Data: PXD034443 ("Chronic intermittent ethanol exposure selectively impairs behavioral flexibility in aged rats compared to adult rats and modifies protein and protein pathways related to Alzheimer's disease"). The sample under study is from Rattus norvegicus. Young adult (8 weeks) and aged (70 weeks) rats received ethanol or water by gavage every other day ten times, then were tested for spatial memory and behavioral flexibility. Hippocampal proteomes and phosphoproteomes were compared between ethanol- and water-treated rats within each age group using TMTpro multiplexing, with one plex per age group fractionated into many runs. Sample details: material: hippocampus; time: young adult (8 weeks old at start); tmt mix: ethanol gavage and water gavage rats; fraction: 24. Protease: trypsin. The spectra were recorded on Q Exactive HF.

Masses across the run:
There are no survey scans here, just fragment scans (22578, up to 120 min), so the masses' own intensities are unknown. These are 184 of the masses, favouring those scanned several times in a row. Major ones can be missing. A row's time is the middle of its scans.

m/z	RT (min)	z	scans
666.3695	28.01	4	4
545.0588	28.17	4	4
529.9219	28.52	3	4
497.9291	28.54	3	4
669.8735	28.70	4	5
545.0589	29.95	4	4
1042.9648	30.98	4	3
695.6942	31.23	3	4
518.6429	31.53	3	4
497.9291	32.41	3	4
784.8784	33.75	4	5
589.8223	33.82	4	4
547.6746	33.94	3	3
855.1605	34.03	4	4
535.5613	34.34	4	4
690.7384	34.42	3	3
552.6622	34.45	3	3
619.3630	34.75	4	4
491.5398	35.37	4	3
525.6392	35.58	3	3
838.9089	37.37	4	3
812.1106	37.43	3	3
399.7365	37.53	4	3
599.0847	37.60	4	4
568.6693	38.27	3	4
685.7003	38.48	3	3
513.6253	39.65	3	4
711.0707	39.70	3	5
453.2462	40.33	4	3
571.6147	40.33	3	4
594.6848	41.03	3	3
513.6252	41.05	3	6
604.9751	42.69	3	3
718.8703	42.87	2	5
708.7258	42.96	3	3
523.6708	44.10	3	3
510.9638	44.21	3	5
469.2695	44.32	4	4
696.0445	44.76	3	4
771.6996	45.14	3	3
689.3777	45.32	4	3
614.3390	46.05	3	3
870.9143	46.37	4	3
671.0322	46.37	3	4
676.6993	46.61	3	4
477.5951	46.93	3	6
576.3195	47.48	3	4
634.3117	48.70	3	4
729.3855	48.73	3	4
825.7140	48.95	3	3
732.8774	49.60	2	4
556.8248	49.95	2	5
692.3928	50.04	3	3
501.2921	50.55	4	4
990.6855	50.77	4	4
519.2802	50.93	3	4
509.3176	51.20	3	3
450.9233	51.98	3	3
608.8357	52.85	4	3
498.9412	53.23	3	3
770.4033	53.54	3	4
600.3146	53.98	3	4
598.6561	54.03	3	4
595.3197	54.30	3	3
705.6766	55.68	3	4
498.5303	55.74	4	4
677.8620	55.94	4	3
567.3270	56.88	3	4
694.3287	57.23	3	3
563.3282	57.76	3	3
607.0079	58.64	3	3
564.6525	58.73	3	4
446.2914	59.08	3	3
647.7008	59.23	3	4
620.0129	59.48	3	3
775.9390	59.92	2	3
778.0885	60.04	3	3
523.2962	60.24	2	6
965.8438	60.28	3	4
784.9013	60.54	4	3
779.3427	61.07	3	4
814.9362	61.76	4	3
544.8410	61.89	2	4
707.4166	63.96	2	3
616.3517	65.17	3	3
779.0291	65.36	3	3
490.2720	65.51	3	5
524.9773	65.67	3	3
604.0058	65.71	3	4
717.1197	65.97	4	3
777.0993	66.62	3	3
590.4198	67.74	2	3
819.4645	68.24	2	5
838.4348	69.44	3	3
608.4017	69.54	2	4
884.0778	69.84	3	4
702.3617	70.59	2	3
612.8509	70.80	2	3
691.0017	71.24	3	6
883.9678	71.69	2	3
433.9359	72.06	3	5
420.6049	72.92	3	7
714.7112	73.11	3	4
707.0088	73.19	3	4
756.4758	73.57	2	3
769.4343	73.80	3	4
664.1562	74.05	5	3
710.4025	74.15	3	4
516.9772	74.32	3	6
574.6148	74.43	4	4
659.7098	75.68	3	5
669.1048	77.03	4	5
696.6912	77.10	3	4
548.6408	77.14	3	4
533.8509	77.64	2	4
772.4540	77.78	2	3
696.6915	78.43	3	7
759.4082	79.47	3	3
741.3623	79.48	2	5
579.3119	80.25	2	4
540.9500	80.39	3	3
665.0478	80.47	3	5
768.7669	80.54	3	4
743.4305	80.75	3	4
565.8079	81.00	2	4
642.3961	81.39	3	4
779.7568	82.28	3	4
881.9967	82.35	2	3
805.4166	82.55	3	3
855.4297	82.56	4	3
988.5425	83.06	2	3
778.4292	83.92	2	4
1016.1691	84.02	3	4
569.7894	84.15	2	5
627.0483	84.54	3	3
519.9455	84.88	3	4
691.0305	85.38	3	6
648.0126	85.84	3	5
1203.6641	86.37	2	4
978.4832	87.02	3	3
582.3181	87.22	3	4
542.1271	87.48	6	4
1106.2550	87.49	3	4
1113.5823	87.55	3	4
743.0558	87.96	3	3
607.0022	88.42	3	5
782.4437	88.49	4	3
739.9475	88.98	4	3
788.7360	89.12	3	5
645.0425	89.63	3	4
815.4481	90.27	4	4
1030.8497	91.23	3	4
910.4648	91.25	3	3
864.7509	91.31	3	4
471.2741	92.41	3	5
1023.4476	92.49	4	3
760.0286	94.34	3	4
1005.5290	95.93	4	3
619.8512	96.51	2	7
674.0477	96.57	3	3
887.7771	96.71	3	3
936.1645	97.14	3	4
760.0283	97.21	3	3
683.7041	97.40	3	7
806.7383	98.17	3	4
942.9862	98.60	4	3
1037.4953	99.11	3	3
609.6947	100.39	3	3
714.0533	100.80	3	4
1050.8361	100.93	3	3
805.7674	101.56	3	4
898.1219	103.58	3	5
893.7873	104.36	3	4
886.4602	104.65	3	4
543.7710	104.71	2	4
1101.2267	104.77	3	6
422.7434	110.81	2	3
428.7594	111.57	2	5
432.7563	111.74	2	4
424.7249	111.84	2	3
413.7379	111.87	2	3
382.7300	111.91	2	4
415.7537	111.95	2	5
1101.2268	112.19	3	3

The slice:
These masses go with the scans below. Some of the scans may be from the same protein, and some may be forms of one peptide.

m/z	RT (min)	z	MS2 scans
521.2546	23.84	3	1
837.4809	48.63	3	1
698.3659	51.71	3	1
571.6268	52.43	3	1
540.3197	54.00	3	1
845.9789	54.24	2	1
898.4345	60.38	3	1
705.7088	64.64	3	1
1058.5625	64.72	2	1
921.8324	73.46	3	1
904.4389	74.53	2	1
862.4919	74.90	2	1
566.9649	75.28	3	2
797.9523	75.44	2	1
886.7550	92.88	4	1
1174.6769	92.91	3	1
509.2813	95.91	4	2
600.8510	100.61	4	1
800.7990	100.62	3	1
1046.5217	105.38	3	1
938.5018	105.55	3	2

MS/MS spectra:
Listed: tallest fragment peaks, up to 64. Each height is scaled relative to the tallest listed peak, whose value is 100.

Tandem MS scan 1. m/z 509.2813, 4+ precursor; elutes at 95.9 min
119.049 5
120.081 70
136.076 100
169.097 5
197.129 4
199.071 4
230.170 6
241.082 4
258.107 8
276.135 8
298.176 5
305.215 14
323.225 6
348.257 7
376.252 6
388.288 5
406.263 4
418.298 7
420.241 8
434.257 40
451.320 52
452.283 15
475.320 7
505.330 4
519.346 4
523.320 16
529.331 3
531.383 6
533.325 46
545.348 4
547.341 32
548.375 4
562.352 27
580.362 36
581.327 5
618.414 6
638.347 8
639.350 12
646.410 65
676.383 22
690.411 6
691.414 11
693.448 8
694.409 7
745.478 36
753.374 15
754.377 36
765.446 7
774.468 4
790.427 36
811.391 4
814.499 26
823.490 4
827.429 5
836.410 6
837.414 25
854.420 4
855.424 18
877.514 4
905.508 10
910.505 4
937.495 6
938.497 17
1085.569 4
Peptide call: (tmtpro)-ELENFFQELEK(tmtpro) (0.99)
Identified fragments: y1 +K(tmtpro) (451.320), y2 +E (580.362), y3 +L (693.448), b1 +(tmtpro)-E (434.257), b2 +L (547.341), b3 +E (676.383), b4 +N (790.427), b5 +F (937.495), y2-H2O (562.352), b2-H2O (529.331), a1 (406.263), a2 (519.346), F immonium (120.081), intact tag (305.215)

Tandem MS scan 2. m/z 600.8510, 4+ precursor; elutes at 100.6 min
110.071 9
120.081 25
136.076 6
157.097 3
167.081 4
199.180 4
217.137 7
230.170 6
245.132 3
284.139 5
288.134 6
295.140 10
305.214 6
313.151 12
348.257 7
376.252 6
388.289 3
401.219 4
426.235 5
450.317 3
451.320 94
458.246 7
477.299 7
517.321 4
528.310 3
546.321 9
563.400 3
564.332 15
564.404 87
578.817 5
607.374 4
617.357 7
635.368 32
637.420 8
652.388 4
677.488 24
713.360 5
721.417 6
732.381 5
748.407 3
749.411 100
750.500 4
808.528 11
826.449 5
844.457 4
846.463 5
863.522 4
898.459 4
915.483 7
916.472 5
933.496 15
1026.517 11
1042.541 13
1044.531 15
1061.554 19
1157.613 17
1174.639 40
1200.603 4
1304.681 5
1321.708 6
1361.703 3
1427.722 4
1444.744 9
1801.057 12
Peptide call: (tmtpro)-ATSANPSQLFGTLMILK(tmtpro) (0.99)
Identified fragments: y1 +K(tmtpro) (451.320), y2 +L (564.404), y3 +I (677.488), y4 +M (808.528), b1 +(tmtpro)-A (376.252), b2 +T (477.299), b3 +S (564.332), b4 +A (635.368), b5 +N (749.411), b6 +P (846.463), b7 +S (933.496), b8 +Q (1061.554), b9 +L (1174.639), b10 +F (1321.708), b3-H2O (546.321), b4-H2O (617.357), b5-NH3 (732.381), b7-H2O (915.483), b7-NH3 (916.472), b8-NH3 (1044.531), b9-NH3 (1157.613), b10-NH3 (1304.681), b11-NH3 (1361.703), a1 (348.257), a4 (607.374), a5 (721.417), internal LM-CO (217.137), internal LM (245.132), internal PSQ-H2O (295.140), internal PSQ (313.151), internal PSQL (426.235), F immonium (120.081), intact tag (305.214)

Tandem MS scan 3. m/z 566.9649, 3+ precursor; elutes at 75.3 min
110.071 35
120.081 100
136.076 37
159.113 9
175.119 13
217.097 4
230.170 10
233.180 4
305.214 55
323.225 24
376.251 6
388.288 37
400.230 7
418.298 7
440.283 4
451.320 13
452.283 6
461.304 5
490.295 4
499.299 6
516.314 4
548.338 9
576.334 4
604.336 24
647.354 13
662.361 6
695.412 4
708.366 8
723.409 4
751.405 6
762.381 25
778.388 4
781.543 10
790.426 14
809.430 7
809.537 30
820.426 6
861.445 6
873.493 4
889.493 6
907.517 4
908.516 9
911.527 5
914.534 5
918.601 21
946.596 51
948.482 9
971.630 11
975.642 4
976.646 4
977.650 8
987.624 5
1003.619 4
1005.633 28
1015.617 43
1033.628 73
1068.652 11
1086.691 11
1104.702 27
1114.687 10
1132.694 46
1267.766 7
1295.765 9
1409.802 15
Peptide call: (tmtpro)-ANGGFSVDMEVLR (0.99)
Identified fragments: y1 +R (175.119), y4 +EVL (516.314), y5 +M (647.354), y6 +D (762.381), y7 +V (861.445), y8 +S (948.482), b1 +(tmtpro)-A (376.251), b2 +N (490.295), b4 +GG (604.336), b5 +F (751.405), b6-H2O (820.426), a5 (723.409), F immonium (120.081), intact tag (305.214)

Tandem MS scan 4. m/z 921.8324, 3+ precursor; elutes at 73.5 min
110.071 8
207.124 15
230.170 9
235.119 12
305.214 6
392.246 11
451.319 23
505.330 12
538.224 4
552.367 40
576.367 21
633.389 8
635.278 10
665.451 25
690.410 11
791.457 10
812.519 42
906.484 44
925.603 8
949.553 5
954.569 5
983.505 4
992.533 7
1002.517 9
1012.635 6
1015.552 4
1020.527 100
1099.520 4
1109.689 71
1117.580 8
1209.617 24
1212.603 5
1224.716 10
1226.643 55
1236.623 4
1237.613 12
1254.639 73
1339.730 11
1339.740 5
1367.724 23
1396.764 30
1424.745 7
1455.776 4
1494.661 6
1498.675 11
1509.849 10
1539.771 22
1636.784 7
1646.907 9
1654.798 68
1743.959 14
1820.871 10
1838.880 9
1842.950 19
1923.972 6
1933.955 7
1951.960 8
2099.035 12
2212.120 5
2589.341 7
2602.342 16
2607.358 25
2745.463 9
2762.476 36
Peptide call: (tmtpro)-SIAGGTDNPHIGDDPSIFITK(tmtpro) (0.99)
Identified fragments: y1 +K(tmtpro) (451.319), y2 +T (552.367), y3 +I (665.451), y4 +F (812.519), y5 +I (925.603), y6 +S (1012.635), y7 +P (1109.689), y8 +D (1224.716), y9 +D (1339.740), y10 +G (1396.764), y11 +I (1509.849), y12 +H (1646.907), y13 +P (1743.959), b1 +(tmtpro)-S (392.246), b2 +I (505.330), b3 +A (576.367), b4 +G (633.389), b5 +G (690.410), b6 +T (791.457), b7 +D (906.484), b8 +N (1020.527), b9 +P (1117.580), b10 +H (1254.639), b11 +I (1367.724), b12 +G (1424.745), b13 +D (1539.771), b14 +D (1654.798), b16 +PS (1838.880), b17 +I (1951.960), b18 +F (2099.035), b19 +I (2212.120), b8-H2O (1002.517), b10-H2O (1236.623), b10-NH3 (1237.613), b14-H2O (1636.784), b16-H2O (1820.871), b17-H2O (1933.955), a8 (992.533), a10 (1226.643), a11 (1339.730), a17 (1923.972), internal PH-CO (207.124), internal PH (235.119), internal PHIGDD (635.278), H immonium (110.071), intact tag (305.214)

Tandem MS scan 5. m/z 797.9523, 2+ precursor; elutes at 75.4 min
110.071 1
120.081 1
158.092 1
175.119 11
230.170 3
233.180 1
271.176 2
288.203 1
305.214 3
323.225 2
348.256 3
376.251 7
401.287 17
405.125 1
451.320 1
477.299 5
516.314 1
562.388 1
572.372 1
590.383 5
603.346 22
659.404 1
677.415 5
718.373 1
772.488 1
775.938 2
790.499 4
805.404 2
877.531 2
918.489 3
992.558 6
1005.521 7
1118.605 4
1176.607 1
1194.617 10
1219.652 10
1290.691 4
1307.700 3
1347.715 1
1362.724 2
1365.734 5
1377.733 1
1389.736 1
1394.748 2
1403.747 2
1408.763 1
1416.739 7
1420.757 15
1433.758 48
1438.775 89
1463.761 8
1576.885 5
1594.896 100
Peptide call: (tmtpro)-ATISLSDSDLLR (0.99)
Identified fragments: y1 +R (175.119), y2 +L (288.203), y3 +L (401.287), y4 +D (516.314), y5 +S (603.346), y6 +D (718.373), y7 +S (805.404), y8 +L (918.489), y9 +S (1005.521), y10 +I (1118.605), y11 +T (1219.652), b1 +(tmtpro)-A (376.251), b2 +T (477.299), b3 +I (590.383), b4 +S (677.415), b5 +L (790.499), b6 +S (877.531), b7 +D (992.558), b9 +SD (1194.617), b10 +L (1307.700), y1-NH3 (158.092), y2-NH3 (271.176), b3-H2O (572.372), b4-H2O (659.404), b5-H2O (772.488), b9-H2O (1176.607), a1 (348.256), a3 (562.388), precursor (1594.896), internal SDSD (405.125), intact tag (305.214)

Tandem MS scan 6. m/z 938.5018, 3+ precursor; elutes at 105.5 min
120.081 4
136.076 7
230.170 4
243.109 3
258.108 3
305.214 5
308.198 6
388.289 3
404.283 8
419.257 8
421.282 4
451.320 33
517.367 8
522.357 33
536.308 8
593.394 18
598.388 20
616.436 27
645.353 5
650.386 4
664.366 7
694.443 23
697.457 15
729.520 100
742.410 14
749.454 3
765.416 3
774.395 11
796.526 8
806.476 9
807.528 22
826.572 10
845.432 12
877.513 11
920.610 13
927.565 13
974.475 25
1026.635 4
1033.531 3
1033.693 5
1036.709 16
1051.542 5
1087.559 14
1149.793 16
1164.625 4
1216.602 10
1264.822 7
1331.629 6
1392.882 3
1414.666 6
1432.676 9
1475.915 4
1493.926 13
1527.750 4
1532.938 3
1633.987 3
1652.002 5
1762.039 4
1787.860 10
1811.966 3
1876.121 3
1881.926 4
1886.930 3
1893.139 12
Peptide call: (tmtpro)-NPEEAELEDTLNQVMVVFK(tmtpro) (0.99)
Identified fragments: y1 +K(tmtpro) (451.320), y2 +F (598.388), y3 +V (697.457), y4 +V (796.526), y5 +M (927.565), y6 +V (1026.635), b1 +(tmtpro)-N (419.257), b3 +PE (645.353), b4 +E (774.395), b5 +A (845.432), b6 +E (974.475), b7 +L (1087.559), b8 +E (1216.602), b9 +D (1331.629), b10 +T (1432.676), b13 +LNQ (1787.860), b14 +V (1886.930), b10-H2O (1414.666), b11-H2O (1527.750), F immonium (120.081), intact tag (305.214)

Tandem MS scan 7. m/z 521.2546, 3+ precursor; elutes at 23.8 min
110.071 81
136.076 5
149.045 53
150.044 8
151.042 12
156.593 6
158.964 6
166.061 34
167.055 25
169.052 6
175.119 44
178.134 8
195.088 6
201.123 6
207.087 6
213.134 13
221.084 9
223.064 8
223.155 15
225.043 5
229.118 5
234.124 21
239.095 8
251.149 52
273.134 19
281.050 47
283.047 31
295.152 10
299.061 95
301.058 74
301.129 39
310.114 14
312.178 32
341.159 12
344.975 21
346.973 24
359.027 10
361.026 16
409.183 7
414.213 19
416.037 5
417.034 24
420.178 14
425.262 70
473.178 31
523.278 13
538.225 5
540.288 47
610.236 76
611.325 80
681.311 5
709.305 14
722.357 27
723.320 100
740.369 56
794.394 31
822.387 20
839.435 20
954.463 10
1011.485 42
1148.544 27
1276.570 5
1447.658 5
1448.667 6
Peptide call: LHYHGDVEADLHR (0.99)
Identified fragments: y1 +R (175.119), y2 +H (312.178), y2^2 (156.593), y3 +L (425.262), y3^2 (213.134), y4 +D (540.288), y5 +A (611.325), y6 +E (740.369), y7 +V (839.435), y8 +D (954.463), y9 +G (1011.485), y10 +H (1148.544), y12 +HY (1448.667), b2 +LH (251.149), b3 +Y (414.213), b6 +HGD (723.320), b7 +V (822.387), y2-NH3 (295.152), y6-H2O (722.357), a2 (223.155), a7 (794.394), internal HG (195.088), internal VE-CO (201.123), internal VE (229.118), internal HY-CO (273.134), internal HY (301.129), internal HGD (310.114), internal HGDV (409.183), internal YHGD (473.178), H immonium (110.071), Y immonium (136.076)

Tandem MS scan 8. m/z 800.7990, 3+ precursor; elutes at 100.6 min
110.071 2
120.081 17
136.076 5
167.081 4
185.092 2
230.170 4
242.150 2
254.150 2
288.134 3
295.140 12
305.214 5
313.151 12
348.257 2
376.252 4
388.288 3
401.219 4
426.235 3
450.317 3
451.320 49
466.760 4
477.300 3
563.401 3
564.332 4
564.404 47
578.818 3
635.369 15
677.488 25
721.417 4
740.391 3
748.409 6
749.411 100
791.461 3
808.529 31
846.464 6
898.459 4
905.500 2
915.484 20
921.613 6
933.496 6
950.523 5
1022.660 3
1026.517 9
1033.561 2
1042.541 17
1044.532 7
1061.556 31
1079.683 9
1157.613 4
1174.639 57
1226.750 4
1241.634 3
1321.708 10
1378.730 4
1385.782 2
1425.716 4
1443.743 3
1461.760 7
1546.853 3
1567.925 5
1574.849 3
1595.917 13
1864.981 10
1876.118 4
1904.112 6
The same neutral mass as scan 2, in a different charge state and at about the same time. Recurring here: that scan's b7, b8, b9, b10, y1, y2, y3 and y4.
Peptide call: (tmtpro)-ATSANPSQLFGTLMILK(tmtpro) (0.99)
Identified fragments: y1 +K(tmtpro) (451.320), y2 +L (564.404), y3 +I (677.488), y4 +M (808.529), y5 +L (921.613), y6 +T (1022.660), y7 +G (1079.683), y8 +F (1226.750), b1 +(tmtpro)-A (376.252), b2 +T (477.300), b3 +S (564.332), b4 +A (635.369), b5 +N (749.411), b6 +P (846.464), b7 +S (933.496), b8 +Q (1061.556), b9 +L (1174.639), b10 +F (1321.708), b11 +G (1378.730), b7-H2O (915.484), b8-NH3 (1044.532), b9-NH3 (1157.613), b12-H2O (1461.760), b13-H2O (1574.849), a1 (348.257), a5 (721.417), a7 (905.500), a8 (1033.561), internal PS-H2O (167.081), internal PS (185.092), internal QL (242.150), internal PSQ-H2O (295.140), internal PSQ (313.151), internal PSQL (426.235), F immonium (120.081), intact tag (305.214)

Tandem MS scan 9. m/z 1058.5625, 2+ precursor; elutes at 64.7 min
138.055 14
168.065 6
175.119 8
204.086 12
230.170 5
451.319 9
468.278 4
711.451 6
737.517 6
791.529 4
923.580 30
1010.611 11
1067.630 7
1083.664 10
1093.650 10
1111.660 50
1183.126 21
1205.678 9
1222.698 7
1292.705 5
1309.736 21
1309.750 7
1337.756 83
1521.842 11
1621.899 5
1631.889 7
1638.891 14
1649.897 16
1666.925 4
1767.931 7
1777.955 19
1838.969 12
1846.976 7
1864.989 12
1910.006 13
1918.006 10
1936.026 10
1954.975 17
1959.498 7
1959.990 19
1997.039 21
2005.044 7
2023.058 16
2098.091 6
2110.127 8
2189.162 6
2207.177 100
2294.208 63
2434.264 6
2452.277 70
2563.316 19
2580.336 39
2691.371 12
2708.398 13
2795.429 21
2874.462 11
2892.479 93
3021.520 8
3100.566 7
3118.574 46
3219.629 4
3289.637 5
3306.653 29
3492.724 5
Peptide call: (tmtpro)-YSYTSTSDDNLLK(tmtpro) as its M+1 isotope (0.35); something unlisted (0.65)
Identified fragments: y1 +K(tmtpro) (451.319), y4 +NLL (791.529), b1 +(tmtpro)-Y (468.278)

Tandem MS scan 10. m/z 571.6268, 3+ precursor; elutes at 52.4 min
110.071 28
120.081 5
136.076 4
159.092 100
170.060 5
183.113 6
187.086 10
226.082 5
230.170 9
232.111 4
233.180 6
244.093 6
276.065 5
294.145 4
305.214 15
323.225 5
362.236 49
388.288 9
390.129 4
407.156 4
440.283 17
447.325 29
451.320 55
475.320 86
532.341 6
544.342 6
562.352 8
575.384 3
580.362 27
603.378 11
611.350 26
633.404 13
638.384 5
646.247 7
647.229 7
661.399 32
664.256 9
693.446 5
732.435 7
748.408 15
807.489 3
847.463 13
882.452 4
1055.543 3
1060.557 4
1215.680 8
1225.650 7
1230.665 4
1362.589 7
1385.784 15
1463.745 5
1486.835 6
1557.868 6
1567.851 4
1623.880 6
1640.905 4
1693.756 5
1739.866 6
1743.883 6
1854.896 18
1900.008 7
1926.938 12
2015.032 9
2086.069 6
Peptide call: QYDQEIENLEK(tmtpro) (0.90); QDYQEIENLEK(tmtpro) (0.10)
Identified fragments under the best match: y1 +K(tmtpro) (451.320), y2 +E (580.362), y3 +L (693.446), y4 +N (807.489), b3 +QYD (407.156), b5 +QE (664.256), y2-H2O (562.352), b3-NH3 (390.129), b5-H2O (646.247), b5-NH3 (647.229), Y immonium (136.076), intact tag (305.214)

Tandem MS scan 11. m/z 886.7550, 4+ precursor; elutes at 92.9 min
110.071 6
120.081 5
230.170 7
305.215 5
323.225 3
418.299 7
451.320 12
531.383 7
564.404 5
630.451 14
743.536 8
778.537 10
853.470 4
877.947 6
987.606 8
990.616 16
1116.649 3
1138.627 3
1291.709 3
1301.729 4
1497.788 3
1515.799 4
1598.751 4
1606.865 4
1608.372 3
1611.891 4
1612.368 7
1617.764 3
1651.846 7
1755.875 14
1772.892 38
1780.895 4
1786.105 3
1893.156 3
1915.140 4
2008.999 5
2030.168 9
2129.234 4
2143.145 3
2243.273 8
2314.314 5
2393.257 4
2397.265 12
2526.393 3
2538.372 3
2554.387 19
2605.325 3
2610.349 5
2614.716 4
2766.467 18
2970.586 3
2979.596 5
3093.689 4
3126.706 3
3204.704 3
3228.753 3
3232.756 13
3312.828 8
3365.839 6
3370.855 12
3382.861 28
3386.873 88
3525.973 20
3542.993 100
Peptide call: (tmtpro)-LLVLEDENANVDEVELK(tmtpro)PDTLIK(tmtpro) with a sodium ion in place of a proton (+21.982 Da); the site is not settled (0.90)
Identified fragments: y1 +K(tmtpro) (451.320), y2 +I (564.404), y4 +TL (778.537), y6 +PD (990.616), y11 (1893.156), y12 +D(na) (2030.168), y13 +V (2129.234), y14 +N (2243.273), y15 +A (2314.314), y22 (3126.706), b1 +(tmtpro)-L (418.299), b2 +L (531.383), b3 +V (630.451), b4 +L (743.536), b6 +ED (987.606), b7 +E (1116.649), b9 +NA (1301.729), b12 +NVD(na) (1651.846), b13 +E (1780.895), b15 +VE (2008.999), b17 +LK(tmtpro) (2554.387), b19 +PD (2766.467), b22 +TLI (3093.689), a17 (2526.393), intact tag (305.215)

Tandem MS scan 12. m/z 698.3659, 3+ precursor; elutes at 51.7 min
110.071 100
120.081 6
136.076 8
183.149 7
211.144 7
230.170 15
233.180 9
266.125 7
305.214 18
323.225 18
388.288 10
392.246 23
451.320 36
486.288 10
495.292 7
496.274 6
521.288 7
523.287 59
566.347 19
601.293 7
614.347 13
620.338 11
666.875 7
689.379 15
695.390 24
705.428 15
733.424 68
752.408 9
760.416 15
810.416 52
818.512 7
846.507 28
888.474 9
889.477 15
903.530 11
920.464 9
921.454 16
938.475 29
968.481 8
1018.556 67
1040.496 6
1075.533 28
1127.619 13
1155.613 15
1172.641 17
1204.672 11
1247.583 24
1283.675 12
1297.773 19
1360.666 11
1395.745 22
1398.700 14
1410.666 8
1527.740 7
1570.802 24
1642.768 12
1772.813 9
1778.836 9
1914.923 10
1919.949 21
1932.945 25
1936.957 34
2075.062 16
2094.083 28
Peptide call: (tmtpro)-SMPLIGDHQDEDK(tmtpro) (0.99)
Identified fragments: y1 +K(tmtpro) (451.320), y2 +D (566.347), y3 +E (695.390), y4 +D (810.416), y5 +Q (938.475), y6 +H (1075.533), y8 +GD (1247.583), y9 +I (1360.666), y11 +PL (1570.802), b1 +(tmtpro)-S (392.246), b2 +M (523.287), b3 +P (620.338), b4 +L (733.424), b5 +I (846.507), b6 +G (903.530), b7 +D (1018.556), b8 +H (1155.613), b9 +Q (1283.675), b10 +D (1398.700), b11 +E (1527.740), b12 +D (1642.768), y5-H2O (920.464), y5-NH3 (921.454), a2 (495.292), a4 (705.428), a5 (818.512), a8 (1127.619), internal PL-CO (183.149), internal PL (211.144), internal HQ (266.125), internal PLIGD (496.274), H immonium (110.071), intact tag (305.214)

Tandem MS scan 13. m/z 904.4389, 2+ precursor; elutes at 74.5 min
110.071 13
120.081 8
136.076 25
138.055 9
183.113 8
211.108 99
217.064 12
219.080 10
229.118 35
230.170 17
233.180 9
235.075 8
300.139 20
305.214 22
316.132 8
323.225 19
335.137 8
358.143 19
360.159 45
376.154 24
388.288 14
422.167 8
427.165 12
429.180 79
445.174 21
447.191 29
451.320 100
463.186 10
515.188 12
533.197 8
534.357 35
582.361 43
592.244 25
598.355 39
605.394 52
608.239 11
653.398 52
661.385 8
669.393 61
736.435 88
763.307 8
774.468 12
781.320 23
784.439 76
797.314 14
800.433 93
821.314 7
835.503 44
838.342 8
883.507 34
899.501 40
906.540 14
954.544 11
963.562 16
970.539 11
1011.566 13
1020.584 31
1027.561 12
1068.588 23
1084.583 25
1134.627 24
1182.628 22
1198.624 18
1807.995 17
Peptide call: (ac)-SVMSYNGGAVMAM(ox)K(tmtpro) (0.55); (ac)-SVMSYNGGAVM(ox)AMK(tmtpro) (0.40)
Identified fragments under the best match: y1 +K(tmtpro) (451.320), y2 +M(ox) (598.355), y3 +A (669.393), y4 +M (800.433), y5 +V (899.501), y6 +A (970.539), y7 +G (1027.561), y8 +G (1084.583), y9 +N (1198.624), b2 +(ac)-SV (229.118), b3 +M (360.159), b4 +S (447.191), b7 +YNG (781.320), b8 +G (838.342), y2-CH4SO (534.357), y3-CH4SO (605.394), y4-CH4SO (736.435), y5-CH4SO (835.503), y6-CH4SO (906.540), y7-CH4SO (963.562), y8-CH4SO (1020.584), y9-CH4SO (1134.627), b2-H2O (211.108), b4-H2O (429.180), b5-H2O (592.244), b7-H2O (763.307), b8-NH3 (821.314), internal MS (219.080), internal YNG (335.137), internal SYNG (422.167), Y immonium (136.076), intact tag (305.214)

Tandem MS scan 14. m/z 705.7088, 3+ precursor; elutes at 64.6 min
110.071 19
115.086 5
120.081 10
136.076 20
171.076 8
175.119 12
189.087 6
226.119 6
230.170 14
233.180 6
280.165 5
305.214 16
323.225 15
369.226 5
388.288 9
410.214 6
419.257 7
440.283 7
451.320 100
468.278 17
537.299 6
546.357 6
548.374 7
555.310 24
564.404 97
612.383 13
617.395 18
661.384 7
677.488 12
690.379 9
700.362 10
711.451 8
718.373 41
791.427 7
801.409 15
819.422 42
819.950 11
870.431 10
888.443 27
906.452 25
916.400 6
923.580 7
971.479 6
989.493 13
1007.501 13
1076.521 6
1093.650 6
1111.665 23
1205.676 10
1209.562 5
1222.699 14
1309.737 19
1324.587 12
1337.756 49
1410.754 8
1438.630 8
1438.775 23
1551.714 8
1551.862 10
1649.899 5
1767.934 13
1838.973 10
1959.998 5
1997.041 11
Peptide call: (tmtpro)-YSYTSTSDDNLLK(tmtpro) (0.99)
Identified fragments: y1 +K(tmtpro) (451.320), y2 +L (564.404), y3 +L (677.488), b1 +(tmtpro)-Y (468.278), b2 +S (555.310), b3 +Y (718.373), b4 +T (819.422), b5 +S (906.452), b6 +T (1007.501), b8 +SD (1209.562), b9 +D (1324.587), b10 +N (1438.630), b11 +L (1551.714), b2-H2O (537.299), b3-H2O (700.362), b4-H2O (801.409), b5-H2O (888.443), b6-H2O (989.493), b7-H2O (1076.521), a1 (440.283), a3 (690.379), a4 (791.427), internal TS-H2O (171.076), internal TS (189.087), Y immonium (136.076), intact tag (305.214)

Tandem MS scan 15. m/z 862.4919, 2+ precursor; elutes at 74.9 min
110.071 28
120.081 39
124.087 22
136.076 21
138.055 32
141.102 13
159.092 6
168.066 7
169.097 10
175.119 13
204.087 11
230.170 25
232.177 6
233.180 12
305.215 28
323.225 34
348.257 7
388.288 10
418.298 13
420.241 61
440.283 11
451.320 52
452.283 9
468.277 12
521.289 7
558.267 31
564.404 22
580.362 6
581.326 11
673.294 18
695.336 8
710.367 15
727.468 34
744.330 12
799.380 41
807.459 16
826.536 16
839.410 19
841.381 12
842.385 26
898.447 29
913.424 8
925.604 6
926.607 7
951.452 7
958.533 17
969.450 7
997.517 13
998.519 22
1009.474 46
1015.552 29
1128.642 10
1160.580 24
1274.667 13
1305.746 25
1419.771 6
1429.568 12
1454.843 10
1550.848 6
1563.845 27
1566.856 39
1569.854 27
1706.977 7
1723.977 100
Peptide call: (tmtpro)-N(deam)TYDVVYLK(tmtpro) (0.99)
Identified fragments: y1 +K(tmtpro) (451.320), y2 +L (564.404), y3 +Y (727.468), y4 +V (826.536), y5 +V (925.604), b1 +(tmtpro)-N(deam) (420.241), b2 +T (521.289), b4 +YD (799.380), b5 +V (898.447), b6 +V (997.517), b7 +Y (1160.580), precursor (1723.977), Y immonium (136.076), intact tag (305.215), y5+i (926.607)

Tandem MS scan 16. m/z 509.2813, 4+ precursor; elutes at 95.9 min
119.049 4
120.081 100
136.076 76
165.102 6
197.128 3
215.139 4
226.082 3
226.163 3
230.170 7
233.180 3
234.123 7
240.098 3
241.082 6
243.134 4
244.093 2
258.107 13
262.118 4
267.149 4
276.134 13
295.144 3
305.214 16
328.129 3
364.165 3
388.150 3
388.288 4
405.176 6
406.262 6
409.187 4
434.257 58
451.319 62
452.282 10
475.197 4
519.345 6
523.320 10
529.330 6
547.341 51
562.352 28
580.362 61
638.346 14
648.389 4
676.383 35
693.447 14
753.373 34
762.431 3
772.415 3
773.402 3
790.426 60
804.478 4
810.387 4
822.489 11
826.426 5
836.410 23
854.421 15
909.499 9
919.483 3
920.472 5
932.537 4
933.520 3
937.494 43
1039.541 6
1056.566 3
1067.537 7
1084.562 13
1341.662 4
Same precursor as scan 1 and at about the same time. Shared peaks include scan 1's b1, b2, b3, b4, b5, y1, y2 and y3.
Peptide call: (tmtpro)-ELENFFQELEK(tmtpro) (0.99)
Identified fragments: y1 +K(tmtpro) (451.319), y1^2 (226.163), y2 +E (580.362), y3 +L (693.447), y4 +E (822.489), b1 +(tmtpro)-E (434.257), b2 +L (547.341), b3 +E (676.383), b4 +N (790.426), b5 +F (937.494), b6 +F (1084.562), b8 +QE (1341.662), y2-H2O (562.352), y4-H2O (804.478), y5-H2O (932.537), y5-NH3 (933.520), b2-H2O (529.330), b4-H2O (772.415), b4-NH3 (773.402), b5-H2O (919.483), b5-NH3 (920.472), b6-NH3 (1067.537), a1 (406.262), a2 (519.345), a3 (648.389), a4 (762.431), a5 (909.499), a6 (1056.566), internal LE-CO (215.139), internal EN-H2O (226.082), internal NF-CO (234.123), internal QE-H2O (240.098), internal LE (243.134), internal EN (244.093), internal QE (258.107), internal NF (262.118), internal FF-CO (267.149), internal FQ (276.134), internal FF (295.144), internal FQE (405.176), internal NFF (409.187), F immonium (120.081), intact tag (305.214)

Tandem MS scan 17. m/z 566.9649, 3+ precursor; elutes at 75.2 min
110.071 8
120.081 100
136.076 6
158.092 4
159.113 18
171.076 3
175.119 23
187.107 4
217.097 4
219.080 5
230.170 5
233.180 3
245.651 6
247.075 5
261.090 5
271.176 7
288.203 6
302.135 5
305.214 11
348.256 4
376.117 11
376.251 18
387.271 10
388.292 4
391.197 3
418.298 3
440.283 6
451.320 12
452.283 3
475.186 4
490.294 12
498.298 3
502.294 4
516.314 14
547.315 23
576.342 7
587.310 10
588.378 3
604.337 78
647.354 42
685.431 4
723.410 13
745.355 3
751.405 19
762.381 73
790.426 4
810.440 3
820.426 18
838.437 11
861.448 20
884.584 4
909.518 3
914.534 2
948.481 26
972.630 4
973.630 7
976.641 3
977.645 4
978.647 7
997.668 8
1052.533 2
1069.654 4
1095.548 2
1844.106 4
The same precursor as scan 3 and at about the same time. Recurring here: scan 3's b4, b5, y1, y4, y5, y6, y7 and y8.
Peptide call: (tmtpro)-ANGGFSVDMEVLR (0.99)
Identified fragments: y1 +R (175.119), y2 +L (288.203), y3 +V (387.271), y4 +E (516.314), y5 +M (647.354), y6 +D (762.381), y7 +V (861.448), y8 +S (948.481), y9 +F (1095.548), b1 +(tmtpro)-A (376.251), b2 +N (490.294), b3 +G (547.315), b4 +G (604.337), b5 +F (751.405), b6 +S (838.437), b8 +VD (1052.533), y1-NH3 (158.092), y2-NH3 (271.176), y4-H2O (498.298), y6-NH3 (745.355), b4-NH3 (587.310), b6-H2O (820.426), a1 (348.256), a4 (576.342), a5 (723.410), a6 (810.440), internal SV-CO (159.113), internal SV (187.107), internal DM-CO (219.080), internal DM (247.075), internal ME (261.090), internal SVD (302.135), internal DME (376.117), internal GFSV (391.197), internal VDME (475.186), F immonium (120.081), intact tag (305.214)

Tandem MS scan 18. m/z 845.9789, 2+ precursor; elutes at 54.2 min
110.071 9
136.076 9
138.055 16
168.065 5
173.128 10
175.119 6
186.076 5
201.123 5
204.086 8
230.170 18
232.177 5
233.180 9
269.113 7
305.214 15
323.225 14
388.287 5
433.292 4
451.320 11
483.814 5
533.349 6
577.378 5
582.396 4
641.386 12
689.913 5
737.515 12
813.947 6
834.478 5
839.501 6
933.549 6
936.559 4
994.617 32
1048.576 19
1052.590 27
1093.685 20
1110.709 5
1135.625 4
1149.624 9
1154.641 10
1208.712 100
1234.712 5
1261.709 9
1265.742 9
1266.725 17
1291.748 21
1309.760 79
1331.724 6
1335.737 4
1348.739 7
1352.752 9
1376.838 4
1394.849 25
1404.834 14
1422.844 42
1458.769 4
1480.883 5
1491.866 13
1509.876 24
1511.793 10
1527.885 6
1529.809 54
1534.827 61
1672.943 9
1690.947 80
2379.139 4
Peptide call: (tmtpro)-K(tmtpro)QEVDTLSY (0.99)
Identified fragments: y2 +SY (269.113), b1 +(tmtpro)-K(tmtpro) (737.515), b3 +QE (994.617), b4 +V (1093.685), b5 +D (1208.712), b6 +T (1309.760), b7 +L (1422.844), b8 +S (1509.876), b6-H2O (1291.748), b7-H2O (1404.834), b8-H2O (1491.866), a7 (1394.849), precursor (1690.947), Y immonium (136.076), intact tag (305.214)

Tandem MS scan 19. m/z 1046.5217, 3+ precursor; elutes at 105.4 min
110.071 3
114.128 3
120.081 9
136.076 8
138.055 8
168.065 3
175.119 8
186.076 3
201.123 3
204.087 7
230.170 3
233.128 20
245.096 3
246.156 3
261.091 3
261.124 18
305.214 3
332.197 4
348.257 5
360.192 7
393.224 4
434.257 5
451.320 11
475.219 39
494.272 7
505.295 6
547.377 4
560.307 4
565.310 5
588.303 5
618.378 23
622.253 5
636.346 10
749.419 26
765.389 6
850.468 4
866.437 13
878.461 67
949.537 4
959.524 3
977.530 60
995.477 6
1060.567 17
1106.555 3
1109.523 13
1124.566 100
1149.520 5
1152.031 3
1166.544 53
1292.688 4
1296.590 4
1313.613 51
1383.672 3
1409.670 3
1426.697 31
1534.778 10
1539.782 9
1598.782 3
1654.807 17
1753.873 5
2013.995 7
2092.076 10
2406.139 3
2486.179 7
Peptide call: (tmtpro)-EALMEVM(ox)PYVDILFGNETEAATFAR (0.99)
Identified fragments: y1 +R (175.119), y2 +A (246.156), y3 +F (393.224), y4 +T (494.272), y5 +A (565.310), y6 +A (636.346), y7 +E (765.389), y8 +T (866.437), y9 +E (995.477), y10 +N (1109.523), y11 +G (1166.544), y12 +F (1313.613), y13 +L (1426.697), y14 +I (1539.782), y15 +D (1654.807), y16 +V (1753.873), y18 +PY (2013.995), b1 +(tmtpro)-E (434.257), b2 +A (505.295), b3 +L (618.378), b4 +M (749.419), b5 +E (878.461), b6 +V (977.530), b7 +M(ox) (1124.566), b11 (1598.782), y11-NH3 (1149.520), y12-NH3 (1296.590), y13-NH3 (1409.670), b6-H2O (959.524), b7-CH4SO (1060.567), b7-H2O (1106.555), b11-CH4SO (1534.778), a5 (850.468), a6 (949.537), internal PY-CO (233.128), internal M(ox)P (245.096), internal ME (261.091), internal PY (261.124), internal PYV (360.192), internal PYVD (475.219), internal PYVDI (588.303), F immonium (120.081), Y immonium (136.076), intact tag (305.214)

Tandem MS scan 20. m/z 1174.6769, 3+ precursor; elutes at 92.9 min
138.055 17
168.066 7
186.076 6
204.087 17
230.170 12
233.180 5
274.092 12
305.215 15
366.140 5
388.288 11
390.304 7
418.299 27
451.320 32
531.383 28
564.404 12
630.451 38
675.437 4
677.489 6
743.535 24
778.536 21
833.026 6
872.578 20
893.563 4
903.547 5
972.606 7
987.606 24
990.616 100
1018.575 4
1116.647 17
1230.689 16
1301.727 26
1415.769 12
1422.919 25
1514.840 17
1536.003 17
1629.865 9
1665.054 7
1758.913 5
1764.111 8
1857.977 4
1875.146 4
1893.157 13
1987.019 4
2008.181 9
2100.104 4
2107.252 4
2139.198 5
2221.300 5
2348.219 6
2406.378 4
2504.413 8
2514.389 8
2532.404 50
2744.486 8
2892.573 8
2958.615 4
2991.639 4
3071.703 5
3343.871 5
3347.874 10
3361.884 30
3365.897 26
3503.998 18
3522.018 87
Against scan 11, the neutral mass is about 21.98 Da lighter. Shared peaks include that scan's b6, b7, b9, y1, y2, y4, y6 and y11. Moved by the same mass: that scan's b12 to 1629.865, b13 to 1758.913, b15 to 1987.019, b17 to 2532.404, b19 to 2744.486.
Peptide call: (tmtpro)-LLVLEDENANVDEVELK(tmtpro)PDTLIK(tmtpro) (0.99)
Identified fragments: y1 +K(tmtpro) (451.320), y2 +I (564.404), y3 +L (677.489), y4 +T (778.536), y5 +D (893.563), y6 +P (990.616), y7 +K(tmtpro) (1422.919), y8 +L (1536.003), y9 +E (1665.054), y9^2 (833.026), y10 +V (1764.111), y11 +E (1893.157), y12 +D (2008.181), y13 +V (2107.252), y14 +N (2221.300), y16 +NA (2406.378), y20 (2892.573), y21 +V (2991.639), b1 +(tmtpro)-L (418.299), b2 +L (531.383), b3 +V (630.451), b4 +L (743.535), b5 +E (872.578), b6 +D (987.606), b7 +E (1116.647), b8 +N (1230.689), b9 +A (1301.727), b10 +N (1415.769), b11 +V (1514.840), b12 +D (1629.865), b13 +E (1758.913), b14 +V (1857.977), b15 +E (1987.019), b16 +L (2100.104), b17 +K(tmtpro) (2532.404), b19 +PD (2744.486), b21 +TL (2958.615), b22 +I (3071.703), y6-H2O (972.606), y11-H2O (1875.146), b17-H2O (2514.389), a1 (390.304), a17 (2504.413), precursor (3522.018), internal ELK(tmtpro) (675.437), intact tag (305.215)

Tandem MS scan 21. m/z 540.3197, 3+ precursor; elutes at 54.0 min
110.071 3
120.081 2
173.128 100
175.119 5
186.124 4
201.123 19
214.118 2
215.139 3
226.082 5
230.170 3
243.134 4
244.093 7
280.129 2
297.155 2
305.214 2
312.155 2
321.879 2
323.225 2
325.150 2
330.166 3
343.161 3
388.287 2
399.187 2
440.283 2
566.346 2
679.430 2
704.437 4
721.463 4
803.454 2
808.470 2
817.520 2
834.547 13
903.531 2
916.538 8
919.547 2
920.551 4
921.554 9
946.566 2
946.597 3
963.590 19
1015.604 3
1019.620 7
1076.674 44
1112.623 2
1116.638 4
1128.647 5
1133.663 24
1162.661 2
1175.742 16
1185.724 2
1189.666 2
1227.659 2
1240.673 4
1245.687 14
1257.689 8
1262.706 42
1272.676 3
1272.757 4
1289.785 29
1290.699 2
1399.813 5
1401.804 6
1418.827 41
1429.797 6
Peptide call: SLENVLEINK(tmtpro)R (0.99)
Identified fragments: y1 +R (175.119), y3 +NK(tmtpro) (721.463), y4 +I (834.547), y5 +E (963.590), y6 +L (1076.674), y7 +V (1175.742), y8 +N (1289.785), y9 +E (1418.827), b2 +SL (201.123), b3 +E (330.166), y3-NH3 (704.437), y4-NH3 (817.520), y5-NH3 (946.566), y8-NH3 (1272.757), y9-NH3 (1401.804), b3-H2O (312.155), a2 (173.128), internal NV-CO (186.124), internal NV (214.118), internal LE-CO (215.139), internal EN-H2O (226.082), internal LE (243.134), internal EN (244.093), internal ENV-H2O (325.150), internal ENV (343.161), intact tag (305.214)

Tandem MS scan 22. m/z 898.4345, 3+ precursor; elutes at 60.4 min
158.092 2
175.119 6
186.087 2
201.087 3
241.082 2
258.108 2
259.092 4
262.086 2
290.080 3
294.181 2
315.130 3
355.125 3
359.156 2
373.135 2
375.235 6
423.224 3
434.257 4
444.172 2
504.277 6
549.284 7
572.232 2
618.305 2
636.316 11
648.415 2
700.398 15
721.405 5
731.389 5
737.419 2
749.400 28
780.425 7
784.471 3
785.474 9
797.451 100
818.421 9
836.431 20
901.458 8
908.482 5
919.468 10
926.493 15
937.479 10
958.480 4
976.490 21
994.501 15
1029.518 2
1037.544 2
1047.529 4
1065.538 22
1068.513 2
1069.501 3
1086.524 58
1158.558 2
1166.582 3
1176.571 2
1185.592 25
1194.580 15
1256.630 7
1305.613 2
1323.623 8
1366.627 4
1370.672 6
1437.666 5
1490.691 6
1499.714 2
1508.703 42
Peptide call: (tmtpro)-EDSLSTGAEENAVC(cam)EPPVETVR (0.99)
Identified fragments: y1 +R (175.119), y3 +TV (375.235), y4 +E (504.277), y6 +PV (700.398), y7 +P (797.451), y8 +E (926.493), y9 +C(cam) (1086.524), y10 +V (1185.592), y11 +A (1256.630), y12 +N (1370.672), y13 +E (1499.714), b1 +(tmtpro)-E (434.257), b2 +D (549.284), b3 +S (636.316), b4 +L (749.400), b5 +S (836.431), b6 +T (937.479), b7 +G (994.501), b8 +A (1065.538), b9 +E (1194.580), b10 +E (1323.623), b11 +N (1437.666), b12 +A (1508.703), y1-NH3 (158.092), y7-NH3 (780.425), y8-H2O (908.482), y9-H2O (1068.513), y9-NH3 (1069.501), b3-H2O (618.305), b4-H2O (731.389), b5-H2O (818.421), b6-H2O (919.468), b7-H2O (976.490), b8-H2O (1047.529), b9-H2O (1176.571), b10-H2O (1305.613), b12-H2O (1490.691), a4 (721.405), a8 (1037.544), a9 (1166.582), internal NA (186.087), internal AE (201.087), internal EE-H2O (241.082), internal GAE (258.108), internal EE (259.092), internal C(cam)E-CO (262.086), internal C(cam)E (290.080), internal PPV (294.181), internal ENA (315.130), internal EEN-H2O (355.125), internal TGAE (359.156), internal EEN (373.135), internal EPPV (423.224), internal AEEN (444.172)

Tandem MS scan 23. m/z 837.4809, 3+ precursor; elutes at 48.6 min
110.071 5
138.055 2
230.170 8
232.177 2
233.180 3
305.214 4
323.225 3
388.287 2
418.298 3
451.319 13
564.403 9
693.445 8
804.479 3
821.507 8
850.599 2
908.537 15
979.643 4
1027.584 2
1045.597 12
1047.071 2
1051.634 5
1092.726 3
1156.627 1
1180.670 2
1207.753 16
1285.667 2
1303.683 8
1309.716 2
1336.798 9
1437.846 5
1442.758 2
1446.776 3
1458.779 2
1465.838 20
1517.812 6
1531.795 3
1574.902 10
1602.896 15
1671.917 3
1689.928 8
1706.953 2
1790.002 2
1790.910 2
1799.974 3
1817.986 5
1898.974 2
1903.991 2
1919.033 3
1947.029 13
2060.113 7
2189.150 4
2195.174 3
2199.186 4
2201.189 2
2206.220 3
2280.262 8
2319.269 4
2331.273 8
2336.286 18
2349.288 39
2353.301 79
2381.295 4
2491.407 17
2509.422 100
Peptide call: (tmtpro)-LK(tmtpro)ELDEEHSQELK(tmtpro) (0.99)
Identified fragments: y1 +K(tmtpro) (451.319), y2 +L (564.403), y3 +E (693.445), y4 +Q (821.507), y5 +S (908.537), y6 +H (1045.597), y8 +EE (1303.683), y10 +LD (1531.795), y12^2 +K(tmtpro)E (1047.071), b1 +(tmtpro)-L (418.298), b2 +K(tmtpro) (850.599), b3 +E (979.643), b4 +L (1092.726), b5 +D (1207.753), b6 +E (1336.798), b7 +E (1465.838), b8 +H (1602.896), b9 +S (1689.928), b10 +Q (1817.986), b11 +E (1947.029), b12 +L (2060.113), y4-NH3 (804.479), y6-H2O (1027.584), y7-H2O (1156.627), y8-H2O (1285.667), b9-H2O (1671.917), b10-H2O (1799.974), a7 (1437.846), a8 (1574.902), a10 (1790.002), a11 (1919.033), H immonium (110.071), intact tag (305.214)

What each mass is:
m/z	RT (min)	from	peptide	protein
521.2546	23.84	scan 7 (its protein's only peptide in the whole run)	LHYHGDVEADLHR	Adcy9 (rests on one peptide)
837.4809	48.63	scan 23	(tmtpro)-LK(tmtpro)ELDEEHSQELK(tmtpro)	Slk
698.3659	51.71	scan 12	(tmtpro)-SMPLIGDHQDEDK(tmtpro)	Syn1
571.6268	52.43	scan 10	QYDQEIENLEK(tmtpro)	Slk
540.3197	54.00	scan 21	SLENVLEINK(tmtpro)R	Dlg4
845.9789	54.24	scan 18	(tmtpro)-K(tmtpro)QEVDTLSY	Bcas1
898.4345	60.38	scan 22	(tmtpro)-EDSLSTGAEENAVC(cam)EPPVETVR	Bcas1
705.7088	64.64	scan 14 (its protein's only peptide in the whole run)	(tmtpro)-YSYTSTSDDNLLK(tmtpro)	Kctd13 (rests on one peptide)
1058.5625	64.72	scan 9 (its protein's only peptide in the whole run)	(tmtpro)-YSYTSTSDDNLLK(tmtpro) as its M+1 isotope (only a guess)	Kctd13, if the peptide is right (rests on one peptide)
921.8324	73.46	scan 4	(tmtpro)-SIAGGTDNPHIGDDPSIFITK(tmtpro)	Dlg4
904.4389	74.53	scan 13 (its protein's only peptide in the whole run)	(ac)-SVMSYNGGAVMAM(ox)K(tmtpro) (site uncertain)	Psmb3 (rests on one peptide)
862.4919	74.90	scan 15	(tmtpro)-N(deam)TYDVVYLK(tmtpro)	Dlg4
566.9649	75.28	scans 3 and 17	(tmtpro)-ANGGFSVDMEVLR	Syn1
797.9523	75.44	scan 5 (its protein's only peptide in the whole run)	(tmtpro)-ATISLSDSDLLR	Dhx30 (rests on one peptide)
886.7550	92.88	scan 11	(tmtpro)-LLVLEDENANVDEVELK(tmtpro)PDTLIK(tmtpro) plus a sodium ion in place of a proton (+21.982 Da), site not determined	Cul1
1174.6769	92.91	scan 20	(tmtpro)-LLVLEDENANVDEVELK(tmtpro)PDTLIK(tmtpro)	Cul1
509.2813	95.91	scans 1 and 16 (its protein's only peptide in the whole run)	(tmtpro)-ELENFFQELEK(tmtpro)	Calb2 (rests on one peptide)
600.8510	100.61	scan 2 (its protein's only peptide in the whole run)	(tmtpro)-ATSANPSQLFGTLMILK(tmtpro)	Trrap (rests on one peptide)
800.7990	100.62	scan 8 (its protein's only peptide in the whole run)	(tmtpro)-ATSANPSQLFGTLMILK(tmtpro)	Trrap (rests on one peptide)
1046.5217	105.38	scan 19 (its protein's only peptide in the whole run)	(tmtpro)-EALMEVM(ox)PYVDILFGNETEAATFAR	Adk (rests on one peptide)
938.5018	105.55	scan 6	(tmtpro)-NPEEAELEDTLNQVMVVFK(tmtpro)	Cul1

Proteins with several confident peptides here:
- Scans 3, 12 and 17: 2 peptides of Synapsin-1 (Syn1, P09951). These scans cover residues 157-169 and 391-403 of its 704 residues.
- Scans 4, 15 and 21: 3 peptides of Disks large homolog 4 (Dlg4, P31016). These scans cover residues 78-98, 234-242 and 654-664 of its 724 residues.
- Scans 6, 11 and 20: 2 peptides of Cullin-1 (Cul1, A0A8I5Y0H0). These scans cover residues 436-454 and 648-670 of its 777 residues.
- Scans 10 and 23: 2 peptides of STE20-like serine/threonine-protein kinase (Slk, O08815). These scans cover residues 872-882 and 1132-1144 of its 1206 residues.
- Scans 18 and 22: 2 peptides of Breast carcinoma-amplified sequence 1 homolog (Bcas1, Q3ZB98). These scans cover residues 251-259 and 384-405 of its 589 residues.